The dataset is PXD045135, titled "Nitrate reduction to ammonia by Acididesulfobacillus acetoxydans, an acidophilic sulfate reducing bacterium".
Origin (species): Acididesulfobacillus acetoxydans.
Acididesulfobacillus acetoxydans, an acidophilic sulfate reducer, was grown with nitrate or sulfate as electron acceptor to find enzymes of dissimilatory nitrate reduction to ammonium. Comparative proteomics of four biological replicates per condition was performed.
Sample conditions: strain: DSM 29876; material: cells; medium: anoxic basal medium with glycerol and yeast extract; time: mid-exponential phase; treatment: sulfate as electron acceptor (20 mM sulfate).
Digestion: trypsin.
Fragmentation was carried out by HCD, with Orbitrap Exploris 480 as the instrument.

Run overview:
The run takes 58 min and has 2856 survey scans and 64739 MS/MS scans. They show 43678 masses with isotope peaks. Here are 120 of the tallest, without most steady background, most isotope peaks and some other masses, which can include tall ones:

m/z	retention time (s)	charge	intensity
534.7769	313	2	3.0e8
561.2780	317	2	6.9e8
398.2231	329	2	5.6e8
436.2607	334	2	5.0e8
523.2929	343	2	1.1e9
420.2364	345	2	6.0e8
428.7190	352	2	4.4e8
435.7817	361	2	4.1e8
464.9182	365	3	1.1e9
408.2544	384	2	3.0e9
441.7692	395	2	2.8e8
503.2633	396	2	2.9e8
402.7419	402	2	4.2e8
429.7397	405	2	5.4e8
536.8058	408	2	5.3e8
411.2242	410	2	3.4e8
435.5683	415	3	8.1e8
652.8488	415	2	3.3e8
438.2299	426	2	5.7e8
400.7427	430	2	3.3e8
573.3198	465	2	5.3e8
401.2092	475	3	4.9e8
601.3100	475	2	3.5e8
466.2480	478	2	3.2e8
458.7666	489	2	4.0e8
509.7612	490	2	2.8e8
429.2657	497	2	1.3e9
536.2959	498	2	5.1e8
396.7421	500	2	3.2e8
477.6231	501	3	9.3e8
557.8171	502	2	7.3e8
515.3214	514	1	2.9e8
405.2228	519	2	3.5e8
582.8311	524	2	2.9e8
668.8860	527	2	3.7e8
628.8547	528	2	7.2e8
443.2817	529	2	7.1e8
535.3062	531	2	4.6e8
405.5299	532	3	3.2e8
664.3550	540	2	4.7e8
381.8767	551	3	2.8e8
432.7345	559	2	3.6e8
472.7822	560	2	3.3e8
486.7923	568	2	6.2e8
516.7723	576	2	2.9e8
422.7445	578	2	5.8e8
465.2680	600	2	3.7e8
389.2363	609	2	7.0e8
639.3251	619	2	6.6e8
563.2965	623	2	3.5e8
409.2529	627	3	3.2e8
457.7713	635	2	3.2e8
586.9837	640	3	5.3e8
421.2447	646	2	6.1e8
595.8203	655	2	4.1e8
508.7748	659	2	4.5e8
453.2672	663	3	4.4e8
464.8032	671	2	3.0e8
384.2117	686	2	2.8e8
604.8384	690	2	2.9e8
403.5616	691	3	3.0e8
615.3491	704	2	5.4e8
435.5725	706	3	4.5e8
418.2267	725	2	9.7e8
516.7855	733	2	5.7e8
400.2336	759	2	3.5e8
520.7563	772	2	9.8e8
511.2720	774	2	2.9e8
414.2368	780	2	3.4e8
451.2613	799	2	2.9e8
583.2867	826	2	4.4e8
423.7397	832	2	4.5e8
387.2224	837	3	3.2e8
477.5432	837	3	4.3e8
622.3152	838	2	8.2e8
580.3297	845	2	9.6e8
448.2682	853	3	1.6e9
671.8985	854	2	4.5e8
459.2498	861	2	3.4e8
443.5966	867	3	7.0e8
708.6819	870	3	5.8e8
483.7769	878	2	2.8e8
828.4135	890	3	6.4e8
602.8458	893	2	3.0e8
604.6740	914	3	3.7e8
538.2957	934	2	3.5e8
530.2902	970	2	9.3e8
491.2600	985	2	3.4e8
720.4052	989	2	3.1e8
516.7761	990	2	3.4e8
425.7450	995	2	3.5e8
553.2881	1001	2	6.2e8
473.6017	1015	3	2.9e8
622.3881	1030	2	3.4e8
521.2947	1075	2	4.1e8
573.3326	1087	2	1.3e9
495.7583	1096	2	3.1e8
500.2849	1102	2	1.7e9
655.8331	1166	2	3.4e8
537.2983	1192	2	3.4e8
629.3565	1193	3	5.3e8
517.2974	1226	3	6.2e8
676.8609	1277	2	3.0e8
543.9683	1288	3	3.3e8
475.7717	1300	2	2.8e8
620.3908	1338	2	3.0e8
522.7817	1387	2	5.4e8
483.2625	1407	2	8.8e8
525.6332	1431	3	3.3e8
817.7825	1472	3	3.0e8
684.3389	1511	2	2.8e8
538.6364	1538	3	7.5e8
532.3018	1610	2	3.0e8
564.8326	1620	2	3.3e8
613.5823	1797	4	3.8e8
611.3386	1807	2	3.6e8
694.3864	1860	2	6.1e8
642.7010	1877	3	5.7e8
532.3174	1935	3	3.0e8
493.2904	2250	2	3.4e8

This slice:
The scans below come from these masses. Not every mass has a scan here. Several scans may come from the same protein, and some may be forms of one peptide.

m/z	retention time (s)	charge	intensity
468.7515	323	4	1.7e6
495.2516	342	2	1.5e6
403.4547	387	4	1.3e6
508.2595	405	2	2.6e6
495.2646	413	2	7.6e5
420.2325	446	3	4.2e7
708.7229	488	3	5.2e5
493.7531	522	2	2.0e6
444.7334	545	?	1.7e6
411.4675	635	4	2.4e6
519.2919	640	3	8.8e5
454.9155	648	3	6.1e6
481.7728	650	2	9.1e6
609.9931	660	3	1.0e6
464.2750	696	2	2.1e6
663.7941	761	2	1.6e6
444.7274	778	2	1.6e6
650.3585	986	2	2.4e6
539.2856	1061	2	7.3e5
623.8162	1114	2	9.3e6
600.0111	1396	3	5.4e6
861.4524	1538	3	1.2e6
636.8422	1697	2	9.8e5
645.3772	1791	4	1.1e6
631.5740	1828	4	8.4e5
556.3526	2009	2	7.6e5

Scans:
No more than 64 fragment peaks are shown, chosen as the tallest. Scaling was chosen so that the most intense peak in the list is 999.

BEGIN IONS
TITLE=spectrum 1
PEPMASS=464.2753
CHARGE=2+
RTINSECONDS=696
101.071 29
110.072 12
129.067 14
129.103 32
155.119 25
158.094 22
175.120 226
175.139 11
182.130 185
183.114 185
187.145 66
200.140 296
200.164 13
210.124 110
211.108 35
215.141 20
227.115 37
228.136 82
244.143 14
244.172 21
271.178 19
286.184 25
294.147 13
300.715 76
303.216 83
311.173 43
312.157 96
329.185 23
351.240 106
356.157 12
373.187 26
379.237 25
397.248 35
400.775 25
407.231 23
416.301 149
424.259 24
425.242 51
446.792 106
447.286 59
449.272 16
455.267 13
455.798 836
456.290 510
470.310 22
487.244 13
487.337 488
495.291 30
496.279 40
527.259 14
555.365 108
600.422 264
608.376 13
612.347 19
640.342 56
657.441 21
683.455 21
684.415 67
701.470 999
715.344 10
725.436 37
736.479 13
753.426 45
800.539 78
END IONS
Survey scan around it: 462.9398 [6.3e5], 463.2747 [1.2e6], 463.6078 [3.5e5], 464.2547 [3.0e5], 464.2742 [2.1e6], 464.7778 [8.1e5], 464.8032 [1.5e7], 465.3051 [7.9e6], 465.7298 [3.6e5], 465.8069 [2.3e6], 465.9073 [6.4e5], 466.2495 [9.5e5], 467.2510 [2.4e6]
What each peak is: 175.120 y1, 555.365 y5, 312.157 b6-NH3^2+, 684.415 y6, 640.342 b6, 753.426 b7, 725.436 a7, 227.115 b2-NH3, 373.187 b3, 158.094 y1-NH3, 612.347 a6, 271.178 y2-NH3, 527.259 b5, 244.143 b2, 455.267 prec-H2O^2+, 356.157 b3-NH3
Interpretation: SREPGILR
Est. probability: 70%
Close rivals: none close

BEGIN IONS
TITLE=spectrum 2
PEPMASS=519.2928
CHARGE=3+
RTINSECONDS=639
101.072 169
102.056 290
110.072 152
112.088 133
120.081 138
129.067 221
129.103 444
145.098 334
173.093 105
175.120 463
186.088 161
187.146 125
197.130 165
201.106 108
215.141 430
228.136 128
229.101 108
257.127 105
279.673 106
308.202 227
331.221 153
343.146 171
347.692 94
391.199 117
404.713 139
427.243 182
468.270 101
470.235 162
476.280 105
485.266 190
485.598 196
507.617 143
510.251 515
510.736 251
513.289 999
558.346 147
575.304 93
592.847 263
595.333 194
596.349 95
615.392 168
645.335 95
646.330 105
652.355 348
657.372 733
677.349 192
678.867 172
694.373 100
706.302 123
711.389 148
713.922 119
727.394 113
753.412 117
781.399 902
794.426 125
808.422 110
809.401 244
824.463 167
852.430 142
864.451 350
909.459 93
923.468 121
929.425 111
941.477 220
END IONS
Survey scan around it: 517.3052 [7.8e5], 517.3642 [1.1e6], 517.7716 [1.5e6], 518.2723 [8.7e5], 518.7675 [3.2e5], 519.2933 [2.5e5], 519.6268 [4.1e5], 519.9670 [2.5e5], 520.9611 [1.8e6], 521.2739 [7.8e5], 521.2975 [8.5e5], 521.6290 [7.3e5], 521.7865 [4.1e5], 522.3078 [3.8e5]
What each peak is: 513.289 prec-H2O^3+, 657.372 y12^2+, 175.120 y1, 215.141 a2, 102.056 a1, 592.847 y11^2+, 308.202 y6^2+, 941.477 b8, 615.392 y6, 112.088 imm R-NH3, 794.426 b7-H2O, 923.468 b8-H2O, 713.922 y13^2+, 476.280 y13^3+
Interpretation: ELENRLGEGGKVVR
Est. probability: 90%
Close rivals: none close

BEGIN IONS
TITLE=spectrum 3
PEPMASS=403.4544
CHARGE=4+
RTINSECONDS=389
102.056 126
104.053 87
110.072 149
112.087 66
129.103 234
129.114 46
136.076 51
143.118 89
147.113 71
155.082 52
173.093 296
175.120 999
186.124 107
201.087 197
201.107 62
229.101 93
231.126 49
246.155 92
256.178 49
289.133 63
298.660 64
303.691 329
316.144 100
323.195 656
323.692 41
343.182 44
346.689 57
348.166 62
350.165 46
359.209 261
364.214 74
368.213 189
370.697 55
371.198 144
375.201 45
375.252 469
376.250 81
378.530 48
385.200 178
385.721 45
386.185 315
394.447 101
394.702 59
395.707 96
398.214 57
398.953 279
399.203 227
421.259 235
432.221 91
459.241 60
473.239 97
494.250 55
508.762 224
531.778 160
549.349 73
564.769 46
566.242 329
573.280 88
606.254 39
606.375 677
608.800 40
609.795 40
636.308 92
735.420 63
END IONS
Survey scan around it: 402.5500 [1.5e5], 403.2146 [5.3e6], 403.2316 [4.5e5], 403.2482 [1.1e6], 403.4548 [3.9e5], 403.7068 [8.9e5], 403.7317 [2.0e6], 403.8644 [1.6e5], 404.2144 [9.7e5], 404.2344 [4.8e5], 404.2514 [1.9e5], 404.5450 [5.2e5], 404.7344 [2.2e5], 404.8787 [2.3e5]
What each peak is: 175.120 y1, 398.953 prec-H2O^4+, 399.203 prec-NH3^4+, 508.762 y9^2+, 110.072 imm H, 102.056 a1, 473.239 y8^2+, 246.155 y2, 432.221 y4, 573.280 y10^2+, 112.087 imm R-NH3, 564.769 y10-NH3^2+, 129.114 imm R, 375.201 y3, 608.800 y11^2+, 609.795 b11-H2O^2+
Interpretation: EKHAEADRELGEAR
Est. probability: 99%
Close rivals: none close
Looks chimeric with: AEGKFVR, 2+, precursor 403.73. Ions: 201.087 b2, 421.259 y3, 549.349 y4, 606.375 y5, 735.420 y6

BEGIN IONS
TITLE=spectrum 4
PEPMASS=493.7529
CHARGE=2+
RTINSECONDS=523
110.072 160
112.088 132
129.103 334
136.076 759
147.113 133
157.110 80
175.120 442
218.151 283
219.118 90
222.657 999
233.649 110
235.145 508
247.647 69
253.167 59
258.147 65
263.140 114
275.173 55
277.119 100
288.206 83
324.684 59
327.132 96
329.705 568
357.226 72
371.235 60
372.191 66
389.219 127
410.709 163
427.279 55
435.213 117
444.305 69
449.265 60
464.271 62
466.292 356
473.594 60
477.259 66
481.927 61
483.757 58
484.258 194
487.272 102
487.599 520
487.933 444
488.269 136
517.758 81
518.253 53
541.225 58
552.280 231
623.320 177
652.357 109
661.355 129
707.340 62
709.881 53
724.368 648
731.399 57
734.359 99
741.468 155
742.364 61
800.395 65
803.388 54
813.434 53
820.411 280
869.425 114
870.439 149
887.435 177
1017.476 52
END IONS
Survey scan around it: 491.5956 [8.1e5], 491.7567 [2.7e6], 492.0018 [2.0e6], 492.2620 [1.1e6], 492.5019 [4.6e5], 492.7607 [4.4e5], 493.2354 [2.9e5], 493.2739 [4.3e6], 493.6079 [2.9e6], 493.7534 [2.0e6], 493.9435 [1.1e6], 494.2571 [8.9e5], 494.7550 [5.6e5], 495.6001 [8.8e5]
What each peak is: 136.076 imm Y, 724.368 y6, 235.145 a2, 129.103 y1-H2O, 552.280 y4, 623.320 y5, 887.435 y7, 147.113 y1, 389.219 y3, 435.213 y7-H2O^2+, 869.425 y7-H2O, 263.140 b2, 372.191 y3-NH3, 258.147 y2-NH3, 707.340 y6-NH3, 275.173 y2
Interpretation: VYTAYNQK
Est. probability: 99%
Close rivals: none close

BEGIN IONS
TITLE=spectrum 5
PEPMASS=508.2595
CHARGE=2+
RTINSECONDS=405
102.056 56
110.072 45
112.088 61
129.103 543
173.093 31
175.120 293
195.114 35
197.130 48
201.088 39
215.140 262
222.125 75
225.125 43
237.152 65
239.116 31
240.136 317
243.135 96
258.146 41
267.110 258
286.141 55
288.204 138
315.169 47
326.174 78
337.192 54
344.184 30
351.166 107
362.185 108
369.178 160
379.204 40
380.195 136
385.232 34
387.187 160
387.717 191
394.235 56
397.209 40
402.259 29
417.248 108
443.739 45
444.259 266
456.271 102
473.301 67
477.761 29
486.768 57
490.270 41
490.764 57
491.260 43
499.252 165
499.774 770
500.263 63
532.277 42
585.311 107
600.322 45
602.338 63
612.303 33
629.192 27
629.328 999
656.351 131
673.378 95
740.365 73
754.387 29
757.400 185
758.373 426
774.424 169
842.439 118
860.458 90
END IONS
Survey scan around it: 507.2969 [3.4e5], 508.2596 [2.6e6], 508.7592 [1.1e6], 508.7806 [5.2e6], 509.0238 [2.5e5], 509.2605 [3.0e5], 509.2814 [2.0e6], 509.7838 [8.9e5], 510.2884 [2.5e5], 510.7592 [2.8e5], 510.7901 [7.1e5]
What each peak is: 629.328 y5, 758.373 y6, 240.136 b2-H2O, 175.120 y1, 499.252 prec-H2O^2+, 387.187 b3, 369.178 b3-H2O, 288.204 y2, 417.248 y3, 740.365 y6-H2O, 112.088 imm R-NH3, 102.056 a1, 315.169 y5^2+, 443.739 y7^2+, 532.277 y4, 258.146 b2, 612.303 y5-NH3
Interpretation: EKEPDEIR
Est. probability: 99%
Close rivals: none close

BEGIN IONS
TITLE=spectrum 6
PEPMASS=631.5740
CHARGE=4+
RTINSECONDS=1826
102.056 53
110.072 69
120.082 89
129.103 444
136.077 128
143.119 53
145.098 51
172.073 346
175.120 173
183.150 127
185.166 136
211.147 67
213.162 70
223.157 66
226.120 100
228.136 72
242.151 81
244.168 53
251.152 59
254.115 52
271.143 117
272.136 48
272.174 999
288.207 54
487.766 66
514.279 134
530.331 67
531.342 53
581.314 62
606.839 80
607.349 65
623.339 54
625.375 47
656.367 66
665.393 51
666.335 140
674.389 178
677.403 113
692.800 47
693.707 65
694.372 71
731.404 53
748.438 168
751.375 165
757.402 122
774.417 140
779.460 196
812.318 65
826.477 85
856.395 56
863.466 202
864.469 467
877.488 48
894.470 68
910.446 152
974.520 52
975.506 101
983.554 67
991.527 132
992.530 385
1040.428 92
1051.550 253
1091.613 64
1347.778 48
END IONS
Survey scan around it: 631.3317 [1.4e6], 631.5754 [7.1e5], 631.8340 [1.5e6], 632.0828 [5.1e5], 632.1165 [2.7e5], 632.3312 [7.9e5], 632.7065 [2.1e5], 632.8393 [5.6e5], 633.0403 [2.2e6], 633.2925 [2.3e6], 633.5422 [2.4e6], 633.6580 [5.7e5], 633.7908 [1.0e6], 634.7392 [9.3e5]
What each peak is: 272.174 y2, 175.120 y1, 751.375 b20^3+, 1040.428 b9, 110.072 imm H, 812.318 b7, 856.395 b15^2+, 102.056 imm E, 145.098 a2, 692.800 b12^2+
Interpretation: TAEHEDELDTKDLVDLLKADPR
Est. probability: 90%
Close rivals: none close
Looks chimeric with: GNVQDAFELIR, 2+, precursor 631.33. Ions: 172.073 b2, 271.143 b3, 288.207 y2, 530.331 y4, 677.403 y5, 748.438 y6, 863.466 y7, 991.527 y8

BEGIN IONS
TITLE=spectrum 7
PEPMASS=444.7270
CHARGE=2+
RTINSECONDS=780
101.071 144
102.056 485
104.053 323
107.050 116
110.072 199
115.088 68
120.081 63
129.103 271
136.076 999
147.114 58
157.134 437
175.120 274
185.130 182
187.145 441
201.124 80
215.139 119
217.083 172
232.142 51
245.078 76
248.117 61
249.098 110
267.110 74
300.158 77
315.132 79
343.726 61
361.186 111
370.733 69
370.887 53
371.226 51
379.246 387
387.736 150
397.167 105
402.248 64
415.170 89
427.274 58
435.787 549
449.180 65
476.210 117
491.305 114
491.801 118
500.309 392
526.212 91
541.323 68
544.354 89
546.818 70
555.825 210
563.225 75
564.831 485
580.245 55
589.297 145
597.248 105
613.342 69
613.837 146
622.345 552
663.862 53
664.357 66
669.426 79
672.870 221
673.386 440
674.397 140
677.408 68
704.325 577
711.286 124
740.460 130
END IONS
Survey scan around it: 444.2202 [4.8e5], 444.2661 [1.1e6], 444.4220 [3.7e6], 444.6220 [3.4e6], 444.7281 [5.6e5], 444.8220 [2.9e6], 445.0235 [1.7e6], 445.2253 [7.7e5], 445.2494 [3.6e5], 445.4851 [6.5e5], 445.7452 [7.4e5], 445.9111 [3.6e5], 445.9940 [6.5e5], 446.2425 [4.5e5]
What each peak is: 704.325 y6, 102.056 imm E, 157.134 a2, 175.120 y1, 185.130 b2, 589.297 y5, 476.210 y4, 361.186 y3, 300.158 b3, 232.142 y2
Interpretation: ALDIDEGR
Est. probability: 99%
Close rivals: none close
Looks chimeric with: MQHEANYTDEELAKRNLR, 5+, precursor 444.42. Ions: 397.167 b3, 402.248 y3, 526.212 b4, 597.248 b5

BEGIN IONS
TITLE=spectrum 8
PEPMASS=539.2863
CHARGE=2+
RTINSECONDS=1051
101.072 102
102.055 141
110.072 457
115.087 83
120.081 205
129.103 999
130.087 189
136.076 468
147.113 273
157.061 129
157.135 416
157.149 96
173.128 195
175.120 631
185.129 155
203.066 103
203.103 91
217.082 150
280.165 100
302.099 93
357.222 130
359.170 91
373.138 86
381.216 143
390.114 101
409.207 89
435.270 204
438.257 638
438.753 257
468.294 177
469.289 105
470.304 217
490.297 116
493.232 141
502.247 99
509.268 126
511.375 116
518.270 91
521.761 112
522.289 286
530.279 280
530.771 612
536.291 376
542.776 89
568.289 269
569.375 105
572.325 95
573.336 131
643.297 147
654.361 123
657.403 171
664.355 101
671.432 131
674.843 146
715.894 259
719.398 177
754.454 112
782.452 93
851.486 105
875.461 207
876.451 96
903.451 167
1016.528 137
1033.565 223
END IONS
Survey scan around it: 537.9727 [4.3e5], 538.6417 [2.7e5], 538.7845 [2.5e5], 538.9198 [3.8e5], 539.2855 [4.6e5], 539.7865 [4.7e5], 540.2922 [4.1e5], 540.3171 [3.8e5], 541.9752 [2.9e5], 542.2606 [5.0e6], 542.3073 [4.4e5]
What each peak is: 438.257 y6^2+, 175.120 y1, 530.771 prec-NH3^2+, 110.072 imm H, 530.279 prec-H2O^2+, 875.461 a7, 120.081 imm F, 435.270 y3, 719.398 y5, 903.451 b7, 643.297 b5, 203.066 b2, 572.325 y4, 359.170 b3
Interpretation: SDRFHFLR
Est. probability: 98%
Close rivals: none close

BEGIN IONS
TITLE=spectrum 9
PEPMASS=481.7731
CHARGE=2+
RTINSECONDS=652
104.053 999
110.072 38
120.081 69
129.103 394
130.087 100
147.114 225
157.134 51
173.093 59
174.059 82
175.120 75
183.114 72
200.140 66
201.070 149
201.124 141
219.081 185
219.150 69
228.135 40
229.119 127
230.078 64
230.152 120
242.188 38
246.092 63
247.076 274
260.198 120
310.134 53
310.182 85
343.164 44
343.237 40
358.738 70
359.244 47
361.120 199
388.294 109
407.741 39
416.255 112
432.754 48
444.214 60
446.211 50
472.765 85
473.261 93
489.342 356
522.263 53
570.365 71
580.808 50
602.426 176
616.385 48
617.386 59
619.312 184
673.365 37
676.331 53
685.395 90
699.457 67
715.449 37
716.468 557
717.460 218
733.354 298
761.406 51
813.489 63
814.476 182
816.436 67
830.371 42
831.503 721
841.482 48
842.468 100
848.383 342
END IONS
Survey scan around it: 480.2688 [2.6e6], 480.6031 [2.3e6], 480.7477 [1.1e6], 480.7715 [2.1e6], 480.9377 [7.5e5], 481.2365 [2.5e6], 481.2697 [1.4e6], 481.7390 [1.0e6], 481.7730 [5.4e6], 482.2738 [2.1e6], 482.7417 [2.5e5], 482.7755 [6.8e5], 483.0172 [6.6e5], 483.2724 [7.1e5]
What each peak is: 104.053 imm M, 831.503 y7, 716.468 y6, 129.103 y1-H2O, 489.342 y4, 247.076 b2, 147.114 y1, 361.120 b3, 219.081 a2, 814.476 y7-NH3, 602.426 y5, 230.152 internal TK, 260.198 y2, 416.255 y7^2+, 388.294 y3, 130.087 y1-NH3, 473.261 prec-NH3^2+, 472.765 prec-H2O^2+, 358.738 y6^2+, 816.436 b7, 200.140 internal NL-CO, 230.078 internal DN, 813.489 y7-H2O, 444.214 internal DNLT, 343.237 internal LTK, 228.135 internal NL, 407.741 y7-NH3^2+, 242.188 y2-H2O
Interpretation: MDNLTKLK
Est. probability: 99%
Close rivals: none close
Looks chimeric with: IDGGPPDYK, 2+, precursor 481.24. Ions: 229.119 b2, 343.164 b4, 619.312 y5, 676.331 y6, 733.354 y7, 848.383 y8

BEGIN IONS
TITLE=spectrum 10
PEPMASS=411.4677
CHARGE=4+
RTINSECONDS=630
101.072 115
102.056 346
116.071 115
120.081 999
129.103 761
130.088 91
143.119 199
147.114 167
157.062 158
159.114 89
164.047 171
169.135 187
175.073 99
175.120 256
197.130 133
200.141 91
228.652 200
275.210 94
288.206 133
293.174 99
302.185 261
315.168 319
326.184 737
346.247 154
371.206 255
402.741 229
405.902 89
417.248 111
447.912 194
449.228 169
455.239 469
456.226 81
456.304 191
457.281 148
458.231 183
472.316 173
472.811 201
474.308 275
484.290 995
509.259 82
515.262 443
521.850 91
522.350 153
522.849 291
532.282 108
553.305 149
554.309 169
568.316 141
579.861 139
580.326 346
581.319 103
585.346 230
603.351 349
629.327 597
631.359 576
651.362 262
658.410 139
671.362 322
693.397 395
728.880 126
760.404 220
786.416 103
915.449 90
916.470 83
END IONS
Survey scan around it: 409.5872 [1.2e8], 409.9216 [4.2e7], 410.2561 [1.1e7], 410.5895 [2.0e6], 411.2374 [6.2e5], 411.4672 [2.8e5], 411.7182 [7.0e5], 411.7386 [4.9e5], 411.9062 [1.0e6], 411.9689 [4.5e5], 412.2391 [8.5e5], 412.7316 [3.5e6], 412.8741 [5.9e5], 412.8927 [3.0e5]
Compared with scan 5, the neutral mass is about 627.34 Da heavier. Shared peaks include scan 5's y1, y2, y3, y4, y5 and y5^2+.
What each peak is: 629.327 y5, 515.262 y13^3+, 102.056 imm E, 671.362 y11^2+, 315.168 y5^2+, 175.120 y1, 447.912 y11^3+, 288.206 y2, 728.880 y12^2+, 417.248 y3, 532.282 y4, 159.114 a2
Interpretation: VSDGLREKEPDEIR
Est. probability: 99%
Close rivals: none close
Looks chimeric with: VRDLFEQAKK, 3+, precursor 411.91. Ions: 147.114 y1, 275.210 y2, 346.247 y3, 371.206 b3, 474.308 y4, 484.290 b4, 603.351 y5, 631.359 b5, 760.404 b6

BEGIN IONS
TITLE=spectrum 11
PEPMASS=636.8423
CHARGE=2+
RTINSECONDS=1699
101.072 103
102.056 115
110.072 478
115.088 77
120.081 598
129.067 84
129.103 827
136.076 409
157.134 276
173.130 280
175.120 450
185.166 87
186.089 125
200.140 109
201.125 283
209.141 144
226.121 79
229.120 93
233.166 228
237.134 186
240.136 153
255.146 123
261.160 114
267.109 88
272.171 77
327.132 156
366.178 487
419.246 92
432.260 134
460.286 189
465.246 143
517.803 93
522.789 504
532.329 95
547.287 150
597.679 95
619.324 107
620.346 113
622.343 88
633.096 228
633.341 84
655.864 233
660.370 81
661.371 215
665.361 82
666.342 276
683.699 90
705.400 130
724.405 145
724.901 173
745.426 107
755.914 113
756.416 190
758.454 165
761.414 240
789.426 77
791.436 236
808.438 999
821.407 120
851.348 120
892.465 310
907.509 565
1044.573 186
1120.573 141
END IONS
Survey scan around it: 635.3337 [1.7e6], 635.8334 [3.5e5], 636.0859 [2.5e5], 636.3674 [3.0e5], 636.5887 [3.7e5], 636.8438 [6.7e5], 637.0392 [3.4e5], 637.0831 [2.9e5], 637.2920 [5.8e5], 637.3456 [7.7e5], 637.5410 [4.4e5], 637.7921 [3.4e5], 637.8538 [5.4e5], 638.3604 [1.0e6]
What each peak is: 808.438 y6, 120.081 imm F, 907.509 y7, 522.789 y8^2+, 366.178 b3, 110.072 imm H, 175.120 y1, 201.125 a2, 233.166 internal LF-CO, 661.371 y5, 1044.573 y8, 237.134 internal HV, 209.141 internal HV-CO, 465.246 b4, 255.146 y2-NH3, 102.056 imm E, 261.160 internal LF, 532.329 y4, 229.120 b2, 419.246 y3, 267.109 internal EH, 272.171 y2
Interpretation: VEHVFELFPR
Est. probability: 99%
Close rivals: none close

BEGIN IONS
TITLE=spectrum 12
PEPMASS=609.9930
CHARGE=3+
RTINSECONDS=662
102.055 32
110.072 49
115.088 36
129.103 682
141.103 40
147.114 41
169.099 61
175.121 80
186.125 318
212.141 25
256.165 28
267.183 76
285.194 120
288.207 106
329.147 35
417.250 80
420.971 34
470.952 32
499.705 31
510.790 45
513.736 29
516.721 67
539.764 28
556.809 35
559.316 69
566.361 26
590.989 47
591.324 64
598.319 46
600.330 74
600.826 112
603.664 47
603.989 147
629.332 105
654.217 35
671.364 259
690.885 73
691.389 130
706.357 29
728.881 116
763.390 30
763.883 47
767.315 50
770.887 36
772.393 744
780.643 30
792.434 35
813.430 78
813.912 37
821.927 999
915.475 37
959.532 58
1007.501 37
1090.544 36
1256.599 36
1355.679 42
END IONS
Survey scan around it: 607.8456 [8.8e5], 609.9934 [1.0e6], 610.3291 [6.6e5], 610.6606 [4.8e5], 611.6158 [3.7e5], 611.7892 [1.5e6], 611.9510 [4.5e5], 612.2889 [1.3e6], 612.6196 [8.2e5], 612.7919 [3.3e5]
Relative to scan 10, the neutral mass is about 185.12 Da heavier. The peaks in common include that scan's y1, y2, y3, y5, y11^2+ and y12^2+.
What each peak is: 821.927 y14^2+, 772.393 y13^2+, 186.125 b2, 671.364 y11^2+, 603.989 prec-H2O^3+, 285.194 b3, 728.881 y12^2+, 288.207 y2, 629.332 y5, 417.250 y3, 175.121 y1, 813.430 y14-NH3^2+, 267.183 b3-H2O, 600.330 b11^2+, 591.324 b11-H2O^2+, 169.099 b2-NH3, 590.989 y15^3+, 763.883 y13-NH3^2+, 770.887 b14^2+, 102.055 imm E, 763.390 y13-H2O^2+, 706.357 b13^2+
Interpretation: GKVSDGLREKEPDEIR
Est. probability: 99%
Close rivals: none close

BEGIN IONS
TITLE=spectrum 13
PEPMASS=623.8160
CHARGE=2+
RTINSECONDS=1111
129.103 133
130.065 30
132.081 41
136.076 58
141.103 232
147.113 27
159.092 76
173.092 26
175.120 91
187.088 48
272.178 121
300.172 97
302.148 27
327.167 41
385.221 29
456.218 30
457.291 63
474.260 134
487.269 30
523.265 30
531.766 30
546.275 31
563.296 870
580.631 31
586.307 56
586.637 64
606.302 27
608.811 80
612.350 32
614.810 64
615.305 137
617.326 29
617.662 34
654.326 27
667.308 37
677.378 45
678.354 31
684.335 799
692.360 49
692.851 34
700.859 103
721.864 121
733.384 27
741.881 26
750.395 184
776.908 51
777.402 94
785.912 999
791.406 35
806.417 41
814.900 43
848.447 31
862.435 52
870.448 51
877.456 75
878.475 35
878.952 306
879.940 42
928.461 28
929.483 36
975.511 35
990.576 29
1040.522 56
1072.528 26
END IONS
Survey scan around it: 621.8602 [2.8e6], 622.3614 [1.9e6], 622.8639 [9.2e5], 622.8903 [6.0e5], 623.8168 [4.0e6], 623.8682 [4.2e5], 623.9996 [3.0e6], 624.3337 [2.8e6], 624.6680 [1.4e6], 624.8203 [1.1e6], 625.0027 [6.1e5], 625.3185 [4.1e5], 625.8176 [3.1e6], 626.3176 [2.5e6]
What each peak is: 563.296 y5, 684.335 b6, 615.305 prec-NH3^2+, 474.260 y8^2+, 175.120 y1, 614.810 prec-H2O^2+, 667.308 b6-NH3, 929.483 y8-H2O, 791.406 y7, 546.275 y5-NH3, 456.218 b4, 531.766 y9^2+, 523.265 y9-NH3^2+, 385.221 internal DRL, 928.461 b8, 302.148 y3-NH3, 1072.528 b10
Interpretation: SPDRLDPFGSR
Est. probability: 99%
Close rivals: none close

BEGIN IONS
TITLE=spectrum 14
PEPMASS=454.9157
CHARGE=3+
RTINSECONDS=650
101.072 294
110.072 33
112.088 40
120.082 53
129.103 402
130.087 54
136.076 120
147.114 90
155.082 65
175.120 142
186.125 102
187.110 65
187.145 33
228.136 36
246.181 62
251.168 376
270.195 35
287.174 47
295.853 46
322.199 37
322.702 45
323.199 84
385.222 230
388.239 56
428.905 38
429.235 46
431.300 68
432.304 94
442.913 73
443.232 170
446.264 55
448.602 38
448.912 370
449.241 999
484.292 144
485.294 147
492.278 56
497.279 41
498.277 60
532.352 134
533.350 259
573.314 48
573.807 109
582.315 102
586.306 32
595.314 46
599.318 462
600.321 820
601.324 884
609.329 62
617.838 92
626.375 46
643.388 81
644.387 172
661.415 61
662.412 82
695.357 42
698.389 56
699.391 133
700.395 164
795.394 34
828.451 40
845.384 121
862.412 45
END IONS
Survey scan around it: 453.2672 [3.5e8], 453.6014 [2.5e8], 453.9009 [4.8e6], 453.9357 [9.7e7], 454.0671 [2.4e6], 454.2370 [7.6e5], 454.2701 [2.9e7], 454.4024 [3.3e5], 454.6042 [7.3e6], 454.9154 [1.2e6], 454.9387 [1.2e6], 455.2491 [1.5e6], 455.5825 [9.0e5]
What each peak is: 449.241 prec-NH3^3+, 251.168 y4^2+, 448.912 prec-H2O^3+, 101.072 a1, 385.222 internal DRL, 484.292 internal RLDV, 175.120 y1, 845.384 b7-NH3, 136.076 imm Y, 573.807 y9-NH3^2+, 582.315 y9^2+, 617.838 y10^2+, 609.329 y10-NH3^2+, 492.278 y8-NH3^2+, 573.314 y9-H2O^2+, 862.412 b7, 112.088 imm R-NH3, 586.306 b10-NH3^2+
Interpretation: QAYDRLDVARR
Est. probability: 90%
Close rivals: none close

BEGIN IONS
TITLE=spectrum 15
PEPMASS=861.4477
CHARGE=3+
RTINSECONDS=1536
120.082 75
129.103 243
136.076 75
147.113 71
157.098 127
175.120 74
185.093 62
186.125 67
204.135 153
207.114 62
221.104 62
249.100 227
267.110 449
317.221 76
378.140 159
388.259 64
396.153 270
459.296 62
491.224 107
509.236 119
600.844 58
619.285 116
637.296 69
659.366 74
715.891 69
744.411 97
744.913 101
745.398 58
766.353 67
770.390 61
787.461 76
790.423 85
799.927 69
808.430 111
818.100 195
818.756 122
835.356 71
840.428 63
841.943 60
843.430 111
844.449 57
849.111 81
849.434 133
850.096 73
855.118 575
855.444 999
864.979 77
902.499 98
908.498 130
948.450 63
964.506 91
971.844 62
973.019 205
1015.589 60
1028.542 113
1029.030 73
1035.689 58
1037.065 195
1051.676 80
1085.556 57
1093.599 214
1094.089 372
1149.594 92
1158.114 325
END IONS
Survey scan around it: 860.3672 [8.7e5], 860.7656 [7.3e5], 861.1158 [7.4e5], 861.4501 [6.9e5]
What each peak is: 855.444 prec-NH3^3+, 855.118 prec-H2O^3+, 267.110 b2, 1158.114 y22^2+, 396.153 b3, 129.103 y1-H2O, 249.100 b2-H2O, 1093.599 y21^2+, 973.019 y19^2+, 818.100 y23^3+, 1037.065 y20^2+, 378.140 b3-H2O, 204.135 y2, 908.498 y18^2+, 509.236 b4, 619.285 b5-H2O, 1028.542 y20-NH3^2+, 808.430 y16^2+, 491.224 b4-H2O, 744.913 y15^2+ iso1, 902.499 y9, 744.411 y15^2+, 1149.594 y22-NH3^2+, 964.506 y19-NH3^2+, 864.979 y17^2+, 787.461 y8, 317.221 y3, 659.366 y7, 147.113 y1, 835.356 b7-H2O, 715.891 y14^2+, 799.927 y16-NH3^2+, 637.296 b5, 186.125 y2-H2O, 388.259 y4, 948.450 b8-H2O, 840.428 b15^2+, 459.296 y5, 1015.589 y10, 600.844 y12^2+
Interpretation: EHELQESIQGTEGKLDKAEAALGK isolated at M+1
Est. probability: 99%
Close rivals: none close

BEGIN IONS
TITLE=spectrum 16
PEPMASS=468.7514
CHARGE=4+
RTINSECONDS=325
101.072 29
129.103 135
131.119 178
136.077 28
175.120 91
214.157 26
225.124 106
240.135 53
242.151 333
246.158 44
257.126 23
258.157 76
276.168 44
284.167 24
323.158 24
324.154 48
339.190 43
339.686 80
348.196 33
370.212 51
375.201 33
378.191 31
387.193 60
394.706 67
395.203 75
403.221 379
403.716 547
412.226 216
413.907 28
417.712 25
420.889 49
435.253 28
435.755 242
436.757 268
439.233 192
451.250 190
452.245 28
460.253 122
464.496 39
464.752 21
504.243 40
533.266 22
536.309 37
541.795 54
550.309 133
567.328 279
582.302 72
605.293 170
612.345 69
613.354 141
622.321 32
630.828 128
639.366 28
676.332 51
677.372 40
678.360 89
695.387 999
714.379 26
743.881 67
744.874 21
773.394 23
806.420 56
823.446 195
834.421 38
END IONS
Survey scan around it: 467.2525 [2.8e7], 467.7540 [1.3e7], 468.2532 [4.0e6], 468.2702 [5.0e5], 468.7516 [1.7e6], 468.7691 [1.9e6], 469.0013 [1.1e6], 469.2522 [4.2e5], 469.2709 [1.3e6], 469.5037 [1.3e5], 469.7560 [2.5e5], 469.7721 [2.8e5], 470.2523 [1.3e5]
What each peak is: 242.151 b4^2+, 605.293 y5, 129.103 b2^2+, 550.309 b9^2+, 630.828 y11^2+, 175.120 y1, 582.302 y10^2+, 612.345 b5, 743.881 y13^2+, 387.193 y7^2+, 541.795 b9-NH3^2+, 676.332 y6, 420.889 y11^3+, 246.158 y2, 504.243 y4, 464.496 prec-NH3^4+, 375.201 y3, 622.321 y11-NH3^2+, 378.191 y7-H2O^2+, 773.394 y7
Interpretation: KKEPEPPRHPATEEAR
Est. probability: 99%
Close rivals: none close
Looks chimeric with: IQQKYTR, 2+, precursor 468.77. Ions: 276.168 y2, 370.212 b3, 439.233 y3, 567.328 y4, 695.387 y5, 823.446 y6

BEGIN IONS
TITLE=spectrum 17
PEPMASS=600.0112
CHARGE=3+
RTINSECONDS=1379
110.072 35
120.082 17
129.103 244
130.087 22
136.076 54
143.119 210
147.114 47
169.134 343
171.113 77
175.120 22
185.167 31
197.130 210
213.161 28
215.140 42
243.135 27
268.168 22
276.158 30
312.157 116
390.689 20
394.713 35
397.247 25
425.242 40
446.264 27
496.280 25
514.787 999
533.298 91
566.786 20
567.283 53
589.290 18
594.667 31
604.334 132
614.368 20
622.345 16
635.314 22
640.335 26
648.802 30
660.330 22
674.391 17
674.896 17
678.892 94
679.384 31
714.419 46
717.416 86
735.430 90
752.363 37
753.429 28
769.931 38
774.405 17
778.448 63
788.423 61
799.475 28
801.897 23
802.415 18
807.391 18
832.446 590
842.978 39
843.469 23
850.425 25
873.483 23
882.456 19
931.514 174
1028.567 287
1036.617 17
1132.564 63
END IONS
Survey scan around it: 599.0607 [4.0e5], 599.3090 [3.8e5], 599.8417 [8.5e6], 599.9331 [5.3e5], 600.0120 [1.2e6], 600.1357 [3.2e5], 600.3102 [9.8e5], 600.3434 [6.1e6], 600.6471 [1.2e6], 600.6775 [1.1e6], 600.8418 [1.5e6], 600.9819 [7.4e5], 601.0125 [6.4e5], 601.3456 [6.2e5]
What each peak is: 129.103 y1-H2O, 778.448 y13^2+, 147.114 y1, 714.419 y12^2+, 215.140 a2, 842.978 y14^2+, 769.931 y13-NH3^2+, 243.135 b2, 130.087 y1-NH3
Interpretation: LEQAIQLEKEIAERK
Est. probability: 90%
Close rivals: none close
Looks chimeric with: AVPVDLASGIEK, 2+, precursor 599.84. Ions: 171.113 b2, 268.168 b3, 276.158 y2, 446.264 y4, 533.298 y5, 604.334 y6, 717.416 y7, 832.446 y8, 931.514 y9, 1028.567 y10

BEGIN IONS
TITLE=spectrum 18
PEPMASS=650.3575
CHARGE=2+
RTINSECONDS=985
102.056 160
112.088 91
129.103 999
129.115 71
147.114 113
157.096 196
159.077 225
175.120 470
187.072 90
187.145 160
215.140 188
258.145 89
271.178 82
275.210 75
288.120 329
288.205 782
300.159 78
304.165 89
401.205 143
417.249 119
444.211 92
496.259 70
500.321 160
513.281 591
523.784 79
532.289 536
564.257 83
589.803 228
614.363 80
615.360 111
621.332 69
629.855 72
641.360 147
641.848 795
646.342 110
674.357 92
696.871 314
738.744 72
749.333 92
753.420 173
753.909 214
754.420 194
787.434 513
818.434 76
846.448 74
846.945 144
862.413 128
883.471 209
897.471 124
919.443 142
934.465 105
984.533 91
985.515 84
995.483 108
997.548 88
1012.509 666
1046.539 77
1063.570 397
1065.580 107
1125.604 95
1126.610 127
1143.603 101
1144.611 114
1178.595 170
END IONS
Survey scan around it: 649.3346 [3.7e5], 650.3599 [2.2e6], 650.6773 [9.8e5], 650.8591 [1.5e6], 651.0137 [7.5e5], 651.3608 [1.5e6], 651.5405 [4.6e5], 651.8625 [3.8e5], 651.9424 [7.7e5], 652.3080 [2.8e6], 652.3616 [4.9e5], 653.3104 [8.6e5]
What each peak is: 641.848 prec-NH3^2+, 288.205 y2, 1012.509 b9, 513.281 b4, 787.434 y7, 175.120 y1, 883.471 b8, 754.420 b7, 102.056 imm E, 641.360 prec-H2O^2+, 1126.610 b10 iso1, 417.249 y3, 1144.611 y10 iso1, 995.483 b9-NH3, 1143.603 y10, 1125.604 b10, 674.357 y6, 112.088 imm R-NH3, 271.178 y2-NH3, 300.159 y5-H2O^2+, 129.115 a1, 496.259 b4-NH3
Interpretation: RLQDLGAEEIR
Est. probability: 99%
Close rivals: none close
Looks chimeric with: GVTGEITIDPNTHNPQKK, 3+, precursor 650.34. Ions: 147.114 y1, 157.096 b2, 258.145 b3, 275.210 y2, 444.211 b5, 500.321 y4, 614.363 y5, 1063.570 y9, 1178.595 y10

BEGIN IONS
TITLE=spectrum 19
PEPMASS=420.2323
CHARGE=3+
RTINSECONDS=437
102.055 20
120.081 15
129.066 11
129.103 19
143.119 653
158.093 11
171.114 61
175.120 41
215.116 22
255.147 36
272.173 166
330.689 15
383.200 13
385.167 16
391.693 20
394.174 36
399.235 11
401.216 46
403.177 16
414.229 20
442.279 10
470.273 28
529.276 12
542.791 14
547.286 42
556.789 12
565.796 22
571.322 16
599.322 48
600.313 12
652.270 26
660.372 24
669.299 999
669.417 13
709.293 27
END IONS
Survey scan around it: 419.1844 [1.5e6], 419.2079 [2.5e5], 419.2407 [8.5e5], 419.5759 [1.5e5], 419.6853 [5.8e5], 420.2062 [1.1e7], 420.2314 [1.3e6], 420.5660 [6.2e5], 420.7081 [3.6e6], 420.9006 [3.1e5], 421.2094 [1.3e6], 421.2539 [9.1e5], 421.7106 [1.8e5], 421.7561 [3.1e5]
What each peak is: 599.322 b5, 547.286 y4, 470.273 b4, 660.372 y5, 102.055 imm E, 414.229 prec-H2O^3+, 129.103 y1-H2O, 571.322 a5, 330.689 y5^2+, 556.789 b9^2+, 529.276 y4-H2O, 399.235 b3, 442.279 a4
Interpretation: LREAELDREK
Est. probability: 90%
Close rivals: none close

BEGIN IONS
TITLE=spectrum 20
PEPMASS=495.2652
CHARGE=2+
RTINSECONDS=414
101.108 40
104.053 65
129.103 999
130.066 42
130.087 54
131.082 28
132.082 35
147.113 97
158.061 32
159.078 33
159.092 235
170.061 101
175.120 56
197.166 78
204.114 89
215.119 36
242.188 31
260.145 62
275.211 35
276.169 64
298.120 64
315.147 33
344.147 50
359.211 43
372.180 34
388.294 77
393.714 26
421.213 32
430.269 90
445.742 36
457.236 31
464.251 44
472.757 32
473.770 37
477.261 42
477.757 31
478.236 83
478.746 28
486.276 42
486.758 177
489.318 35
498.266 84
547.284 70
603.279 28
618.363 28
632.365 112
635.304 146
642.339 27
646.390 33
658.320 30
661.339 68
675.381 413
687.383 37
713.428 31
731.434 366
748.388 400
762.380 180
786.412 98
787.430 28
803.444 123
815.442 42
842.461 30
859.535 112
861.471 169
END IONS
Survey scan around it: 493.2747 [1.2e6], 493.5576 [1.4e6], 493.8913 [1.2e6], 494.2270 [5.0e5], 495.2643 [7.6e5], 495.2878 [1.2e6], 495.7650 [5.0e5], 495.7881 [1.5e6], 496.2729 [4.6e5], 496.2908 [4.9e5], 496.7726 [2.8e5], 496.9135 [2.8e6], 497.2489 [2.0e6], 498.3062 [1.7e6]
What each peak is: 129.103 y1-H2O, 675.381 y6, 159.092 imm W, 486.758 prec-NH3^2+, 803.444 y7, 786.412 y7-NH3, 147.113 y1, 298.120 b2-NH3, 130.087 y1-NH3, 101.108 imm K, 489.318 y4, 315.147 b2, 618.363 y5, 393.714 y7-NH3^2+
Interpretation: WQGESVRK
Est. probability: 99%
Close rivals: none close

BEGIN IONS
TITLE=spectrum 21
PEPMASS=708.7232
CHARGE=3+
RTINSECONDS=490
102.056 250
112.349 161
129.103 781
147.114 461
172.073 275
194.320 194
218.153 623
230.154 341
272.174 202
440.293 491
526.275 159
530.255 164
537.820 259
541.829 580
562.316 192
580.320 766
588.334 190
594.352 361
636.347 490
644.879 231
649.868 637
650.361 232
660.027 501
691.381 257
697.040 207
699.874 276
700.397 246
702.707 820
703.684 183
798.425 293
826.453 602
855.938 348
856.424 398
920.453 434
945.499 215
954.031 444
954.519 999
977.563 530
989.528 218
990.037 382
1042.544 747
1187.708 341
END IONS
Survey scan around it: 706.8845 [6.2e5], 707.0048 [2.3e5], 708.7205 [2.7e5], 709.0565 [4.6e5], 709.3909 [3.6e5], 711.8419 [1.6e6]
What each peak is: 954.519 y8, 702.707 prec-H2O^3+, 129.103 y1-H2O, 1042.544 b9, 649.868 b11^2+, 218.153 y2, 826.453 b7, 541.829 y9^2+, 147.114 y1, 954.031 b16^2+, 990.037 b17^2+ iso1, 691.381 b12-H2O^2+, 102.056 imm E, 700.397 b12^2+, 989.528 b17^2+, 945.499 b16-NH3^2+, 588.334 y5
Interpretation: LREVQAETDKKTHQLEAK
Est. probability: 90%
Close rivals: none close

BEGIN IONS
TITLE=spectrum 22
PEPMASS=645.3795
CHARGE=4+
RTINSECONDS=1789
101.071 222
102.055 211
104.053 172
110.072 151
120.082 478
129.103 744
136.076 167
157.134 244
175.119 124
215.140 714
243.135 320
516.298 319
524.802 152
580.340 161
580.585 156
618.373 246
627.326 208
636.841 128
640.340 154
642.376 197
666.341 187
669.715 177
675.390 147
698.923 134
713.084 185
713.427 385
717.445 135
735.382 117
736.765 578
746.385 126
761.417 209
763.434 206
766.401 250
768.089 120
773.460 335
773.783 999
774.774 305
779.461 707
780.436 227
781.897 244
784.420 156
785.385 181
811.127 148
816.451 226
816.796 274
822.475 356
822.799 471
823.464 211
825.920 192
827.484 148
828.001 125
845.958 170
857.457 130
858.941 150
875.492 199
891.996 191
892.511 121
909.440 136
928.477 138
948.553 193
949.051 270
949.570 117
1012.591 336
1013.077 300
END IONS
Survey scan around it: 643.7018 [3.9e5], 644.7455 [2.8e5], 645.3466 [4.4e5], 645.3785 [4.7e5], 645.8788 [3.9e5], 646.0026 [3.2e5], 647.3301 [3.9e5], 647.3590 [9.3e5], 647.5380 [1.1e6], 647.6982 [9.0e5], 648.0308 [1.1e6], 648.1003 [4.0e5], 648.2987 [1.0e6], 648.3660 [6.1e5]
What each peak is: 215.140 a2, 779.461 y20^3+, 736.765 y19^3+, 822.475 y21^3+, 1012.591 y17^2+, 243.135 b2, 949.051 y16^2+ iso1, 101.071 imm Q, 102.055 imm E, 763.434 y13^2+, 642.376 y11^2+, 948.553 y16^2+, 891.996 y15^2+, 666.341 b6-NH3, 713.084 y18^3+, 669.715 b17^3+, 827.484 y14^2+, 675.390 y17^3+, 698.923 y12^2+, 175.119 y1
Interpretation: LEQAIQLEKEIAERKNLLGNLR
Est. probability: 99%
Close rivals: none close

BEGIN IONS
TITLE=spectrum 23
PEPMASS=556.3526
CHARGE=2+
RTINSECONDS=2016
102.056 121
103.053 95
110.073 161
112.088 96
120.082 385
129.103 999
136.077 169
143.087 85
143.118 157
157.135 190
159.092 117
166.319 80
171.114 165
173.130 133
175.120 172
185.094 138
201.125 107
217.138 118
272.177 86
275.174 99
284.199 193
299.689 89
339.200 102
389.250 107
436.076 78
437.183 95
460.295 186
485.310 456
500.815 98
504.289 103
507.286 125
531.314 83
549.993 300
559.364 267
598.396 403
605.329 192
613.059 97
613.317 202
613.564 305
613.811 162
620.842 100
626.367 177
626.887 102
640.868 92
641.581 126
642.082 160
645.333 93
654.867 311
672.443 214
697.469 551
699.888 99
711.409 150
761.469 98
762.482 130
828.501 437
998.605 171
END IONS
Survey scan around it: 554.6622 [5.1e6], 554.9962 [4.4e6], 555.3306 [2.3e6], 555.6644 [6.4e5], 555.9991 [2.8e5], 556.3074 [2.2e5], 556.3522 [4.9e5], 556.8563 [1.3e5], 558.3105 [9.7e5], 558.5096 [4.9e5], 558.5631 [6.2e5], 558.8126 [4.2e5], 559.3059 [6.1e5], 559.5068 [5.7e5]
What each peak is: 129.103 y1-H2O, 697.469 y7, 485.310 y5, 828.501 y8, 598.396 y6, 284.199 b3, 998.605 y10, 171.114 b2, 143.118 a2, 201.125 y2-NH3, 275.174 y3
Interpretation: LGLMVLPIGAK
Est. probability: 99%
Close rivals: none close

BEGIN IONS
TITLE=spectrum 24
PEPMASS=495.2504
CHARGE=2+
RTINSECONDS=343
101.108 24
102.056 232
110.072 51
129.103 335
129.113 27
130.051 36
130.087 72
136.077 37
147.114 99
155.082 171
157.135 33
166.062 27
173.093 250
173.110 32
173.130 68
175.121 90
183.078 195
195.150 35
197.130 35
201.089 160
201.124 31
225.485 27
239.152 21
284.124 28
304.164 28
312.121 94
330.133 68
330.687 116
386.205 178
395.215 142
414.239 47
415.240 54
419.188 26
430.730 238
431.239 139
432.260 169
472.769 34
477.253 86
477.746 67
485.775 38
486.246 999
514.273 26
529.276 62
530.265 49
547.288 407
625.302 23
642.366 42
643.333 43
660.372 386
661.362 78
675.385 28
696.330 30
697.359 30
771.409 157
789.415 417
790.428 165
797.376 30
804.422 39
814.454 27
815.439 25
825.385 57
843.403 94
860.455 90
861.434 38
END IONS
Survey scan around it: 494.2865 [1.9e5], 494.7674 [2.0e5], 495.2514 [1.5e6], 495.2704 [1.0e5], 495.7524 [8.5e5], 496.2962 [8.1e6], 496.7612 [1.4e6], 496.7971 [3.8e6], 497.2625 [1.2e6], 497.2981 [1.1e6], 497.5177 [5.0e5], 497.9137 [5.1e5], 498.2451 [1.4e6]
Compared with scan 19, the neutral mass is about 269.19 Da lighter. Shared peaks include scan 19's y4, y5 and y5^2+. Shifted by that mass: that scan's b4 to 201.089 (b2 here), b5 to 330.133 (b3 here).
What each peak is: 486.246 prec-H2O^2+, 789.415 y6, 547.288 y4, 660.372 y5, 129.103 y1-H2O, 173.093 a2, 430.730 y7^2+, 102.056 a1, 183.078 b2-H2O, 386.205 y6-H2O^2+, 432.260 y3, 201.089 b2, 771.409 y6-H2O, 395.215 y6^2+, 330.687 y5^2+, 147.114 y1, 312.121 b3-H2O, 860.455 y7, 130.087 y1-NH3, 330.133 b3, 529.276 y4-H2O, 825.385 b7-H2O, 530.265 y4-NH3, 642.366 y5-H2O, 696.330 b6-H2O, 129.113 imm R, 101.108 imm K
Interpretation: EAELDREK
Est. probability: 99%
Close rivals: none close

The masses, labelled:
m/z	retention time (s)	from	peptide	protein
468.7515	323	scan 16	KKEPEPPRHPATEEAR	Exonuclease SbcCD, C subunit (A0A8S0X548)
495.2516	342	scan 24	EAELDREK	Nuclease SbcCD subunit C (A0A8S0VVR2)
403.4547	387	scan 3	EKHAEADRELGEAR	Exonuclease SbcCD, C subunit (A0A8S0X548)
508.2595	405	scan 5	EKEPDEIR	Exonuclease SbcCD, C subunit (A0A8S0X548)
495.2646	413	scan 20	WQGESVRK	Exonuclease SbcCD, C subunit (A0A8S0X548)
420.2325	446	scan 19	LREAELDREK	Nuclease SbcCD subunit C (A0A8S0VVR2)
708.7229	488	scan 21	LREVQAETDKKTHQLEAK	Exonuclease SbcCD, C subunit (A0A8S0X548)
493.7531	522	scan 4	VYTAYNQK	Exonuclease SbcCD, C subunit (A0A8S0X548)
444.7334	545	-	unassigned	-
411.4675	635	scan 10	VSDGLREKEPDEIR	Exonuclease SbcCD, C subunit (A0A8S0X548)
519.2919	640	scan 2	ELENRLGEGGKVVR	Exonuclease SbcCD, C subunit (A0A8S0X548)
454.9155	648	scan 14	QAYDRLDVARR	Exonuclease SbcCD, C subunit (A0A8S0X548)
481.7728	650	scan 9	MDNLTKLK	Multi-copper enzyme maturation ABC-type transport system permease component-like protein (A0A8S0XYJ0)
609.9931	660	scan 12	GKVSDGLREKEPDEIR	Exonuclease SbcCD, C subunit (A0A8S0X548)
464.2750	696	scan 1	SREPGILR (uncertain)	Nuclease SbcCD subunit C (A0A8S0VVR2), if the peptide is right
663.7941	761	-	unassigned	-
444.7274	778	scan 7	ALDIDEGR	Nuclease SbcCD subunit C (A0A8S0VVR2)
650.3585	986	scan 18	RLQDLGAEEIR	Exonuclease SbcCD, C subunit (A0A8S0X548)
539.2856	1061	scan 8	SDRFHFLR	Multi-copper enzyme maturation ABC-type transport system permease component-like protein (A0A8S0XYJ0)
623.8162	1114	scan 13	SPDRLDPFGSR	Exonuclease SbcCD, C subunit (A0A8S0X548)
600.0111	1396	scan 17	LEQAIQLEKEIAERK	Nuclease SbcCD subunit C (A0A8S0VVR2)
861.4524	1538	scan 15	EHELQESIQGTEGKLDKAEAALGK isolated at M+1	Exonuclease SbcCD, C subunit (A0A8S0X548)
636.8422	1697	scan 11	VEHVFELFPR	ABC transporter (A0A8S0VWK1)
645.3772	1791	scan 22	LEQAIQLEKEIAERKNLLGNLR	Nuclease SbcCD subunit C (A0A8S0VVR2)
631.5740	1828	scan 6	TAEHEDELDTKDLVDLLKADPR	Exonuclease SbcCD, C subunit (A0A8S0X548)
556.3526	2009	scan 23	LGLMVLPIGAK	NADH-quinone oxidoreductase subunit M (A0A8S0Y424)

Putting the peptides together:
- Scans 2, 3, 4, 5, 6, 10, 12, 13, 14, 15, 16, 18, 20 and 21: 14 peptides of Exonuclease SbcCD, C subunit (DEACI_0471, A0A8S0X548). These scans cover residues 57-67, 156-169, 264-271, 286-293, 351-368, 372-395, 457-470, 580-595, 804-814, 932-942, 1020-1035 and 1250-1271 of its 1453 residues.
- Scans 7, 17, 19, 22 and 24: 5 peptides of Nuclease SbcCD subunit C (DEACI_0396, A0A8S0VVR2). These scans cover residues 319-328, 354-375 and 844-851 of its 1204 residues. Scan 1 may belong here too.
- Scans 8 and 9: 2 peptides of Multi-copper enzyme maturation ABC-type transport system permease component-like protein (DEACI_2041, A0A8S0XYJ0). These scans cover residues 1-16 of its 206 residues.